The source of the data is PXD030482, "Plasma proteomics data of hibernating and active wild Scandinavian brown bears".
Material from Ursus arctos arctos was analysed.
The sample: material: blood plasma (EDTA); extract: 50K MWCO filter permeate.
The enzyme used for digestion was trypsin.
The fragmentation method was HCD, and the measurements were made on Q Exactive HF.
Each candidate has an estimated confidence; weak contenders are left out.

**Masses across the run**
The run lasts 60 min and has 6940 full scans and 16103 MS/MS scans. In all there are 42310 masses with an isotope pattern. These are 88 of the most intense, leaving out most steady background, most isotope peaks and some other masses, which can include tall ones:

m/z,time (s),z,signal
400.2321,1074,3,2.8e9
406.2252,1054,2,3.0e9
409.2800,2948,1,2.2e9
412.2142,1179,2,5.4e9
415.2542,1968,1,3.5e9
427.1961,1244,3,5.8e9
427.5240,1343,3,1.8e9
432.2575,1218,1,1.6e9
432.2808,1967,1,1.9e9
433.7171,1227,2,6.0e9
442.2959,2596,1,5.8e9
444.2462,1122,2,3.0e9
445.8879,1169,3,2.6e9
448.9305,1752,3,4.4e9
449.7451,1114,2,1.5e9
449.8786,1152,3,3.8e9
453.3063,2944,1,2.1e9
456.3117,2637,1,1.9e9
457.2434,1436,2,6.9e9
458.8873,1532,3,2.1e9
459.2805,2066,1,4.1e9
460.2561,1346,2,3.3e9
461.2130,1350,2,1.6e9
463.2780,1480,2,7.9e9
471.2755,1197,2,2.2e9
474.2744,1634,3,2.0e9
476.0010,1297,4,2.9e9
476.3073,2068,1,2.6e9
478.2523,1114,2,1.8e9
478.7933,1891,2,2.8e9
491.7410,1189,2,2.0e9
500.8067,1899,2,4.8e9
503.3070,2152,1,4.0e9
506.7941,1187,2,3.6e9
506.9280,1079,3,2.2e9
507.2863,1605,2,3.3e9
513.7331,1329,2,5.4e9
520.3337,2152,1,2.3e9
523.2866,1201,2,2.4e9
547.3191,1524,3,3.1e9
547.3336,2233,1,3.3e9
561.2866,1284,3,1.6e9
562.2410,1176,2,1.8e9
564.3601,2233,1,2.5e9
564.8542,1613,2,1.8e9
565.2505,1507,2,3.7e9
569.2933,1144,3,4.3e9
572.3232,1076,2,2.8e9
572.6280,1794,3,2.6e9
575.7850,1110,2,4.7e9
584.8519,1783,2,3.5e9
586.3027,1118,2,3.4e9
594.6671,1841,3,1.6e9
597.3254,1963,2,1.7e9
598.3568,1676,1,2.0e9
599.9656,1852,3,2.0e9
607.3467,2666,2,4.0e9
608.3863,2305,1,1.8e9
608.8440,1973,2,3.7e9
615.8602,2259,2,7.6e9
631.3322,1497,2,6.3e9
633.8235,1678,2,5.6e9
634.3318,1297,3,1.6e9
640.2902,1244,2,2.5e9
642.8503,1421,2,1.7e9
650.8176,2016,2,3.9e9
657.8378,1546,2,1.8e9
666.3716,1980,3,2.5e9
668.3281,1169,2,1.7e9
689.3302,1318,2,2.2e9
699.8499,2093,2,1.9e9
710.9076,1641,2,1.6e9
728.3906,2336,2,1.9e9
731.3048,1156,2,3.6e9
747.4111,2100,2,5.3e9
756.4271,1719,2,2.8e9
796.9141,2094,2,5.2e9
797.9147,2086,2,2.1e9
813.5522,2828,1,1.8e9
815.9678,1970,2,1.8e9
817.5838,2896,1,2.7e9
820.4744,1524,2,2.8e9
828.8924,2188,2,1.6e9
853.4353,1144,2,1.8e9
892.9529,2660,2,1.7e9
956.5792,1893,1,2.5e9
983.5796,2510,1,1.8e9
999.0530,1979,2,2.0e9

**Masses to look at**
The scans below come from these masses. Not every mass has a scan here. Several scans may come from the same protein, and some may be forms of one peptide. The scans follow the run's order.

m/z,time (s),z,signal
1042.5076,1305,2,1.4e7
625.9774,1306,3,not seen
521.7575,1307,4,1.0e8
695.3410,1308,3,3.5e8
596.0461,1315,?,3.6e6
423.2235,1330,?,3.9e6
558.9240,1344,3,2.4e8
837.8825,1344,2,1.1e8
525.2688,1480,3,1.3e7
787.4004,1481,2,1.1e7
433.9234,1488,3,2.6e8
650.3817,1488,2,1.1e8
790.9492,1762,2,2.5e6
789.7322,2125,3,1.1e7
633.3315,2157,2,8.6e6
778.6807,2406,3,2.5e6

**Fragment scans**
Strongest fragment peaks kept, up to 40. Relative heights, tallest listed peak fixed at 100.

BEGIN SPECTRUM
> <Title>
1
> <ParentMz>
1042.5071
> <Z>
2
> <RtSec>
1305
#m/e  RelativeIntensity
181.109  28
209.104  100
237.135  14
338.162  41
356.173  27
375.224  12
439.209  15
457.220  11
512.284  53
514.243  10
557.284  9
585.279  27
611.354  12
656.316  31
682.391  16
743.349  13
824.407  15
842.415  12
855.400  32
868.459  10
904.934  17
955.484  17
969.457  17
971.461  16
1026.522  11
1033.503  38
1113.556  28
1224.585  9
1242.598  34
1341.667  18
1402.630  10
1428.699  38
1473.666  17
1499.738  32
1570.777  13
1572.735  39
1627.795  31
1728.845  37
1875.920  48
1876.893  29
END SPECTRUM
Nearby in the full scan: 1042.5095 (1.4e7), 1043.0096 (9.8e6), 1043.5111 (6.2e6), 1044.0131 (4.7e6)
Fragment assignments: [(375.224, "y3 +VEK"), (512.284, "y4 +H"), (611.354, "y5 +V"), (682.391, "y6 +A"), (868.459, "y8 +GE"), (955.484, "y9 +S"), (1026.522, "y10 +A"), (1113.556, "y11 +S"), (557.284, "y11^2"), (1242.598, "y12 +E"), (1341.667, "y13 +V"), (1428.699, "y14 +S"), (1499.738, "y15 +A"), (1570.777, "y16 +A"), (1627.795, "y17 +G"), (1728.845, "y18 +T"), (1875.920, "y19 +F"), (209.104, "b2 +HA"), (356.173, "b3 +F"), (457.220, "b4 +T"), (514.243, "b5 +G"), (585.279, "b6 +A"), (656.316, "b7 +A"), (743.349, "b8 +S"), (842.415, "b9 +V"), (971.461, "b10 +E"), (1402.630, "b15"), (1473.666, "b16 +A"), (1572.735, "b17 +V"), (855.400, "b18^2 +H"), (904.934, "b19^2 +V"), (969.457, "b20^2 +E"), (1224.585, "y12-H2O"), (338.162, "b3-H2O"), (439.209, "b4-H2O"), (824.407, "b9-H2O"), (181.109, "a2"), (1033.503, "parent-H2O^2"), (237.135, "internal VH")]
Putative IDs:
  HAFTGAASVESASGEAVHVEK, very strong

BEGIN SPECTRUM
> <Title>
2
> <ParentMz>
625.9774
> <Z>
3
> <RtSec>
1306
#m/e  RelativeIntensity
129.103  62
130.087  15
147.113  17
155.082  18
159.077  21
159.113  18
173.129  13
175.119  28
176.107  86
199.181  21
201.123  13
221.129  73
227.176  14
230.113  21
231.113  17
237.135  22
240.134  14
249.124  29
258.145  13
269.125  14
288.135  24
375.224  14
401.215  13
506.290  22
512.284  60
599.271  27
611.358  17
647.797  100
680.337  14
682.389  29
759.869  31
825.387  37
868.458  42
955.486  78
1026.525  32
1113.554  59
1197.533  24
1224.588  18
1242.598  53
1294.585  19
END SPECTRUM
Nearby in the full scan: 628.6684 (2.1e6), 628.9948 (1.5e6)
Compared with scan 1, the neutral mass is about 208.09 Da lighter. The peaks in common include scan 1's y4, y5, y6, y8, y9, y10, y11 and y12. Moved by the same mass: that scan's b4 to 249.124 (b2 here).
Fragment assignments: [(147.113, "y1 +K"), (375.224, "y3 +VE"), (512.284, "y4 +H"), (611.358, "y5 +V"), (682.389, "y6 +A"), (868.458, "y8 +GE"), (955.486, "y9 +S"), (1026.525, "y10 +A"), (1113.554, "y11 +S"), (1242.598, "y12 +E"), (249.124, "b2 +FT"), (129.103, "y1-H2O"), (130.087, "y1-NH3"), (258.145, "y2-H2O"), (1224.588, "y12-H2O"), (231.113, "b2-H2O"), (288.135, "b3-H2O"), (221.129, "a2"), (159.077, "internal TG"), (230.113, "internal TGA"), (237.135, "internal VH")]
Putative IDs:
  FTGAASVESASGEAVHVEK, very strong

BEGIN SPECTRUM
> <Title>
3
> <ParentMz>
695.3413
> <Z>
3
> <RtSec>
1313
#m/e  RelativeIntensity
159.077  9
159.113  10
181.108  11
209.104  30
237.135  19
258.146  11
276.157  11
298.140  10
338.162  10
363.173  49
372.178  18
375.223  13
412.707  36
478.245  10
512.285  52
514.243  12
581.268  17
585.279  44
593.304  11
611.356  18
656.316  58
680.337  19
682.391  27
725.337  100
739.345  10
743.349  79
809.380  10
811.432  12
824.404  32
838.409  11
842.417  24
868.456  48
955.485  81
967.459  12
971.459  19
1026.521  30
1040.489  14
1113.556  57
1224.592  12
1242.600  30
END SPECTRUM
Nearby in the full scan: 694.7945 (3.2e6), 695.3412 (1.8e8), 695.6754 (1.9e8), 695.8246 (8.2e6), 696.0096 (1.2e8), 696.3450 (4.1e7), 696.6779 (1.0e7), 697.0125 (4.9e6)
The same neutral mass as scan 1, in a different charge state and at about the same time. Shared peaks include scan 1's y4, y5, y6, y8, y9, y10, y11 and y12.
Fragment assignments: [(276.157, "y2 +EK"), (375.223, "y3 +V"), (512.285, "y4 +H"), (611.356, "y5 +V"), (682.391, "y6 +A"), (811.432, "y7 +E"), (868.456, "y8 +G"), (955.485, "y9 +S"), (478.245, "y9^2"), (1026.521, "y10 +A"), (1113.556, "y11 +S"), (1242.600, "y12 +E"), (209.104, "b2 +HA"), (514.243, "b5 +FTG"), (585.279, "b6 +A"), (656.316, "b7 +A"), (743.349, "b8 +S"), (372.178, "b8^2"), (842.417, "b9 +V"), (971.459, "b10 +E"), (258.146, "y2-H2O"), (1224.592, "y12-H2O"), (338.162, "b3-H2O"), (725.337, "b8-H2O"), (363.173, "b8-H2O^2"), (824.404, "b9-H2O"), (412.707, "b9-H2O^2"), (1040.489, "b11-H2O"), (181.108, "a2"), (159.077, "internal TG"), (237.135, "internal VH")]
Putative IDs:
  HAFTGAASVESASGEAVHVEK, very strong

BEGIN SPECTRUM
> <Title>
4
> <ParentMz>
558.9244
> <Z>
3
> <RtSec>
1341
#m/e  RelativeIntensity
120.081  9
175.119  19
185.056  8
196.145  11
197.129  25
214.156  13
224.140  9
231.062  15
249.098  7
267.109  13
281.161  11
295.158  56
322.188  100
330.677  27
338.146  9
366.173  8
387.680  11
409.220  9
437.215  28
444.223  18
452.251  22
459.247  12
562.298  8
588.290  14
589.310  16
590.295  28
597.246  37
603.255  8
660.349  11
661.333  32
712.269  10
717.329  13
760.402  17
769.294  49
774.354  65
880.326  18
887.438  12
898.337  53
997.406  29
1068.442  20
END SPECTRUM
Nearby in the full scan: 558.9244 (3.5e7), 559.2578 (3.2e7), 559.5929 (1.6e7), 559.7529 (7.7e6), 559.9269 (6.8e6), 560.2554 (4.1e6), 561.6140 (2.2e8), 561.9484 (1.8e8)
Fragment assignments: [(175.119, "y1 +R"), (322.188, "y2 +F"), (437.215, "y3 +D"), (597.246, "y4 +C(+57.02)"), (712.269, "y5 +D"), (769.294, "y6 +G"), (898.337, "y7 +E"), (997.406, "y8 +V"), (1068.442, "y9 +A"), (603.255, "y10^2 +H"), (880.326, "y7-H2O"), (224.140, "b2-H2O"), (452.251, "b4-H2O"), (589.310, "b5-H2O"), (590.295, "b5-NH3"), (295.158, "b5-H2O^2"), (660.349, "b6-H2O"), (661.333, "b6-NH3"), (330.677, "b6-H2O^2"), (760.402, "b7-NH3"), (214.156, "a2"), (249.098, "internal EH-H2O"), (267.109, "internal EH"), (338.146, "internal EHA"), (120.081, "immonium F")]
Putative IDs:
  QLVEHAVEGDC(+57.02)DFR, very strong

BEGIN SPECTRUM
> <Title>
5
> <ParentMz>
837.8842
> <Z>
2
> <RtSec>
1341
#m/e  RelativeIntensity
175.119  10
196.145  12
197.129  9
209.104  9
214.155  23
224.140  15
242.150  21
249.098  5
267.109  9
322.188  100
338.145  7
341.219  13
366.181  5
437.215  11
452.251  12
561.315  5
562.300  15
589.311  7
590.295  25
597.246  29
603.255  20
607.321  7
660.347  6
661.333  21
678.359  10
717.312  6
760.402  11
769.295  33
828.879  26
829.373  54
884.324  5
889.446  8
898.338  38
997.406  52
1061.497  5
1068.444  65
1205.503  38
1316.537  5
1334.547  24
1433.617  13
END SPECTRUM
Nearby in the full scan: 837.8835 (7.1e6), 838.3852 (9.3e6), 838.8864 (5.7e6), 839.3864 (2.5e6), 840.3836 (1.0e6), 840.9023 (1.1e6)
The same neutral mass as scan 4, in a different charge state and at about the same time. The peaks in common include that scan's y2, y3, y4, y6, y7, y8, y9 and y10^2.
Fragment assignments: [(175.119, "y1 +R"), (322.188, "y2 +F"), (437.215, "y3 +D"), (597.246, "y4 +C(+57.02)"), (769.295, "y6 +GD"), (898.338, "y7 +E"), (997.406, "y8 +V"), (1068.444, "y9 +A"), (1205.503, "y10 +H"), (603.255, "y10^2"), (1334.547, "y11 +E"), (1433.617, "y12 +V"), (717.312, "y12^2"), (242.150, "b2 +QL"), (341.219, "b3 +V"), (607.321, "b5 +EH"), (678.359, "b6 +A"), (1316.537, "y11-H2O"), (224.140, "b2-H2O"), (452.251, "b4-H2O"), (589.311, "b5-H2O"), (590.295, "b5-NH3"), (660.347, "b6-H2O"), (661.333, "b6-NH3"), (760.402, "b7-NH3"), (889.446, "b8-NH3"), (1061.497, "b10-NH3"), (214.155, "a2"), (828.879, "parent-H2O^2"), (829.373, "parent-NH3^2"), (209.104, "internal HA"), (249.098, "internal EH-H2O"), (267.109, "internal EH"), (338.145, "internal EHA"), (366.181, "internal VEH")]
Putative IDs:
  QLVEHAVEGDC(+57.02)DFR, very strong

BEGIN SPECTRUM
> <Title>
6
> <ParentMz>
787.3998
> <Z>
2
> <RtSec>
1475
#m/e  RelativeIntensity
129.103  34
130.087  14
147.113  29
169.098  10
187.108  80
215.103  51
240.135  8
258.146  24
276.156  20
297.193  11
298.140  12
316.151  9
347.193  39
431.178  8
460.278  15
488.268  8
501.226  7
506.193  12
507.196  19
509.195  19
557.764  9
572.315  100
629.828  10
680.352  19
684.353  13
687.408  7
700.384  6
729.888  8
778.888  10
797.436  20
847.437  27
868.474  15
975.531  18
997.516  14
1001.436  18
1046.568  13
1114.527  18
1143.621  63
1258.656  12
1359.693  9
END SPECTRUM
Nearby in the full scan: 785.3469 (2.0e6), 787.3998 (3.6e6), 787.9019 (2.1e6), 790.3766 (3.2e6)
Fragment assignments: [(147.113, "y1 +K"), (276.156, "y2 +E"), (347.193, "y3 +A"), (460.278, "y4 +L"), (687.408, "y6 +NL"), (847.437, "y7 +C(+57.02)"), (975.531, "y8 +K"), (488.268, "y8^2"), (1046.568, "y9 +A"), (1143.621, "y10 +P"), (572.315, "y10^2"), (1258.656, "y11 +D"), (629.828, "y11^2"), (1359.693, "y12 +T"), (680.352, "y12^2"), (729.888, "y13^2 +V"), (215.103, "b2 +DV"), (316.151, "b3 +T"), (431.178, "b4 +D"), (1001.436, "b9"), (501.226, "b9^2"), (1114.527, "b10 +L"), (557.764, "b10^2"), (129.103, "y1-H2O"), (130.087, "y1-NH3"), (258.146, "y2-H2O"), (298.140, "b3-H2O"), (187.108, "a2"), (778.888, "parent-NH3^2"), (169.098, "internal PA"), (297.193, "internal PAK"), (684.353, "internal PAKC(+57.02)NL")]
Putative IDs:
  DVTDPAKC(+57.02)NLLAEK, very strong

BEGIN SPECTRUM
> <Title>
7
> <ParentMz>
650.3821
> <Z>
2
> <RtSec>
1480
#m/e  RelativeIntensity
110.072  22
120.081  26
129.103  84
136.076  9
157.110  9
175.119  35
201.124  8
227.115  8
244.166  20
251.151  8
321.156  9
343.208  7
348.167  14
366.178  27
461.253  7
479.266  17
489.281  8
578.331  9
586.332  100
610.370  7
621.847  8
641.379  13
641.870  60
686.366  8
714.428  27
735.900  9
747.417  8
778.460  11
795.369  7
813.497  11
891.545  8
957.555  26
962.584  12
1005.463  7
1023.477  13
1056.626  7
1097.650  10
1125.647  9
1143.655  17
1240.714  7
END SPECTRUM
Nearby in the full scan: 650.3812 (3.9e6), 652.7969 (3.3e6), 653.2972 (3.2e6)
Fragment assignments: [(175.119, "y1 +R"), (747.417, "y7"), (957.555, "y9 +PL"), (1056.626, "y10 +V"), (1143.655, "y11 +S"), (343.208, "b3 +RSV"), (610.370, "b6 +PLG"), (778.460, "b8 +PA"), (891.545, "b9 +L"), (962.584, "b10 +A"), (1125.647, "b11 +Y"), (157.110, "y1-H2O"), (321.156, "y2-NH3"), (227.115, "b2-NH3"), (1097.650, "a11"), (641.379, "parent-H2O^2"), (641.870, "parent-NH3^2"), (136.076, "immonium Y")]
Putative IDs:
  RSVPLGPALAYR, very strong

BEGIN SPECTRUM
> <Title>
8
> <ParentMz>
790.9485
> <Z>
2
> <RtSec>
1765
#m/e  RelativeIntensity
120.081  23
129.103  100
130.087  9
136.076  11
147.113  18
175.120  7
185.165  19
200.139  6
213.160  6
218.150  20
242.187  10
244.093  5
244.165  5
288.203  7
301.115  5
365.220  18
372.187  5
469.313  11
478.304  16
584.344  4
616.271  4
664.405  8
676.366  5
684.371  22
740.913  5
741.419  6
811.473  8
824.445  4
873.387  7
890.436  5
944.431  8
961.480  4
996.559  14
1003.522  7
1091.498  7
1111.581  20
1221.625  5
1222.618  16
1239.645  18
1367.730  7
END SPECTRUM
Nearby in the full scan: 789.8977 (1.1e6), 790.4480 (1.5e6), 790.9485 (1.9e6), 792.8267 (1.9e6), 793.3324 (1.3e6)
Fragment assignments: [(147.113, "y1 +K"), (218.150, "y2 +A"), (365.220, "y3 +F"), (478.304, "y4 +L"), (664.405, "y6 +SV"), (811.473, "y7 +F"), (996.559, "y9 +GQ"), (1111.581, "y10 +D"), (1239.645, "y11 +Q"), (1367.730, "y12 +K"), (684.371, "y12^2"), (740.913, "y13^2 +L"), (213.160, "b2 +VL"), (469.313, "b4 +KQ"), (584.344, "b5 +D"), (1003.522, "b9"), (129.103, "y1-H2O"), (130.087, "y1-NH3"), (200.139, "y2-H2O"), (1221.625, "y11-H2O"), (1222.618, "y11-NH3"), (185.165, "a2"), (242.187, "internal LK"), (244.093, "internal QD"), (301.115, "internal QDG"), (372.187, "internal KQD"), (120.081, "immonium F"), (741.419, "y13^2 iso1")]
Putative IDs:
  VLKQDGQFSVLFAK as its M+1 isotope, very strong

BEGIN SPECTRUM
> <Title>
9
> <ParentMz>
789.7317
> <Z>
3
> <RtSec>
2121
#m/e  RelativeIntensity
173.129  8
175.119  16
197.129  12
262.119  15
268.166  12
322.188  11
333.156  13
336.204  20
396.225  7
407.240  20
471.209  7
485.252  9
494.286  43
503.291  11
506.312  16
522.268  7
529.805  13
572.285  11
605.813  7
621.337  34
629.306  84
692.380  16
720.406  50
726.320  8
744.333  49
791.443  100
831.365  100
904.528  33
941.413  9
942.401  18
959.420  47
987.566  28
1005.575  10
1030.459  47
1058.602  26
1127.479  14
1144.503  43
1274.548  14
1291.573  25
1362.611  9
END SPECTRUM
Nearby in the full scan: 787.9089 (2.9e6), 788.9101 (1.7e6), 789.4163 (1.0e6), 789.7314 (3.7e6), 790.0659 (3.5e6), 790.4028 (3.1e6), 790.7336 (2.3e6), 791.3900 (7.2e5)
Fragment assignments: [(175.119, "y1 +R"), (322.188, "y2 +F"), (485.252, "y3 +Y"), (572.285, "y4 +S"), (629.306, "y5 +G"), (744.333, "y6 +N(+0.98)"), (831.365, "y7 +S"), (959.420, "y8 +Q"), (1030.459, "y9 +A"), (1144.503, "y10 +N"), (1291.573, "y11 +F"), (1362.611, "y12 +A"), (336.204, "b3 +VVH"), (407.240, "b4 +A"), (506.312, "b5 +V"), (621.337, "b6 +D"), (720.406, "b7 +V"), (791.443, "b8 +A"), (396.225, "b8^2"), (904.528, "b9 +L"), (1005.575, "b10 +T"), (503.291, "b10^2"), (726.320, "y6-H2O"), (941.413, "y8-H2O"), (942.401, "y8-NH3"), (471.209, "y8-H2O^2"), (1127.479, "y10-NH3"), (1274.548, "y11-NH3"), (987.566, "b10-H2O"), (494.286, "b10-H2O^2"), (1058.602, "b11-H2O"), (529.805, "b11-H2O^2"), (262.119, "internal FN"), (333.156, "internal AFN")]
Putative IDs:
  VVHAVDVALTAFNAQSN(+0.98)GSYFR, very strong

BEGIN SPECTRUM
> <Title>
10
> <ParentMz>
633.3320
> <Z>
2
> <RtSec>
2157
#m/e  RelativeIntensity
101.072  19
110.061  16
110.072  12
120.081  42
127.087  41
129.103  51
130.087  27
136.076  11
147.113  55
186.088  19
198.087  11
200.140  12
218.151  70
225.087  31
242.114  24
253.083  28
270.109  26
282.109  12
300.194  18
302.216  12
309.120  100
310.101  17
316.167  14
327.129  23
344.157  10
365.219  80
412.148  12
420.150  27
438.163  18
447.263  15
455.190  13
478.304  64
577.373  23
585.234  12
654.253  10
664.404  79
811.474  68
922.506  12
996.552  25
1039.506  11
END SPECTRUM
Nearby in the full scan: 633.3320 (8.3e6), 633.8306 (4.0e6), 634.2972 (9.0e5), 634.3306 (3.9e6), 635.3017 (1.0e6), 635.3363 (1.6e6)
Fragment assignments: [(147.113, "y1 +K"), (218.151, "y2 +A"), (365.219, "y3 +F"), (478.304, "y4 +L"), (577.373, "y5 +V"), (664.404, "y6 +S"), (811.474, "y7 +F"), (996.552, "y9 +GQ"), (270.109, "b2 +(+26.02)-QD"), (327.129, "b3 +G"), (455.190, "b4 +Q"), (129.103, "y1-H2O"), (130.087, "y1-NH3"), (200.140, "y2-H2O"), (922.506, "y8-NH3"), (253.083, "b2-NH3"), (309.120, "b3-H2O"), (310.101, "b3-NH3"), (438.163, "b4-NH3"), (585.234, "b5-NH3"), (127.087, "a1"), (242.114, "a2"), (186.088, "internal GQ"), (300.194, "internal SVL"), (447.263, "internal FSVL"), (101.072, "immonium Q"), (120.081, "immonium F")]
Putative IDs:
  (+26.02)-QDGQFSVLFAK, weak

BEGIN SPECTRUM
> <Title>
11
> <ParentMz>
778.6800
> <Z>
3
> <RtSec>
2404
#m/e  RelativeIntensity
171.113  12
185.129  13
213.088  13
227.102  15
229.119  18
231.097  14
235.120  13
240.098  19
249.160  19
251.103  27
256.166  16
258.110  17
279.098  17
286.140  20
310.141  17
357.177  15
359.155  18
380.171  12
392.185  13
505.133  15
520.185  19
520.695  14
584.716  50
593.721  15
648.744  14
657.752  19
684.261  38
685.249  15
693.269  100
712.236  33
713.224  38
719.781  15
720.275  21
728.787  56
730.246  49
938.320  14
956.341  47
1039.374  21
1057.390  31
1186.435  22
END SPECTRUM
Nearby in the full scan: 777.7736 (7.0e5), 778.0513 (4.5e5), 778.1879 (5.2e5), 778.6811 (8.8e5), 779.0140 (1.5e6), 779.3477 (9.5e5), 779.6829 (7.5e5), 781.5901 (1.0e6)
Fragment assignments: [(730.246, "b6"), (956.341, "b8 +PE"), (1057.390, "b9 +T"), (1186.435, "b10 +E"), (229.119, "y2-NH3"), (392.185, "y3-NH3"), (712.236, "b6-H2O"), (713.224, "b6-NH3"), (938.320, "b8-H2O"), (1039.374, "b9-H2O"), (256.166, "internal AAL"), (286.140, "internal AVD"), (357.177, "internal AAVD"), (359.155, "internal TEQ"), (505.133, "internal NC(+57.02)DD")]
Putative IDs:
  QPNC(+57.02)DDPETEQAALAAVDYIN, weak

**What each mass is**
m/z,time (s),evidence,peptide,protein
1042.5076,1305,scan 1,HAFTGAASVESASGEAVHVEK,AHSG
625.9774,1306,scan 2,FTGAASVESASGEAVHVEK,AHSG
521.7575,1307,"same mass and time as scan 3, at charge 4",HAFTGAASVESASGEAVHVEK,AHSG
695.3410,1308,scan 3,HAFTGAASVESASGEAVHVEK,AHSG
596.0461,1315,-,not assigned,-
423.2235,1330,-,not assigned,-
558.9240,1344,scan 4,QLVEHAVEGDC(+57.02)DFR,AHSG
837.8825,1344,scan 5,QLVEHAVEGDC(+57.02)DFR,AHSG
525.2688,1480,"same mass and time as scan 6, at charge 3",DVTDPAKC(+57.02)NLLAEK,AHSG
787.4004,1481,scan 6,DVTDPAKC(+57.02)NLLAEK,AHSG
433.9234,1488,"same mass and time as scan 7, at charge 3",RSVPLGPALAYR,AHSG
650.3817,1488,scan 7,RSVPLGPALAYR,AHSG
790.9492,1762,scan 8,VLKQDGQFSVLFAK as its M+1 isotope,AHSG
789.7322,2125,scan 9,VVHAVDVALTAFNAQSN(+0.98)GSYFR,AHSG
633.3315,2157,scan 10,(+26.02)-QDGQFSVLFAK (uncertain),"AHSG, if the peptide is right"
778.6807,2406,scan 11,QPNC(+57.02)DDPETEQAALAAVDYIN (uncertain),"AHSG, if the peptide is right"

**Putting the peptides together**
- Scans 1, 2, 3, 4, 5, 6, 7, 8 and 9: 7 peptides of Alpha-2-HS-glycoprotein (AHSG, A0A384D8Z2, Ursus maritimus). These scans cover residues 17-28, 104-131, 160-181, 212-225 and 315-335 of its 364 residues. Scans 10 and 11 may belong here too.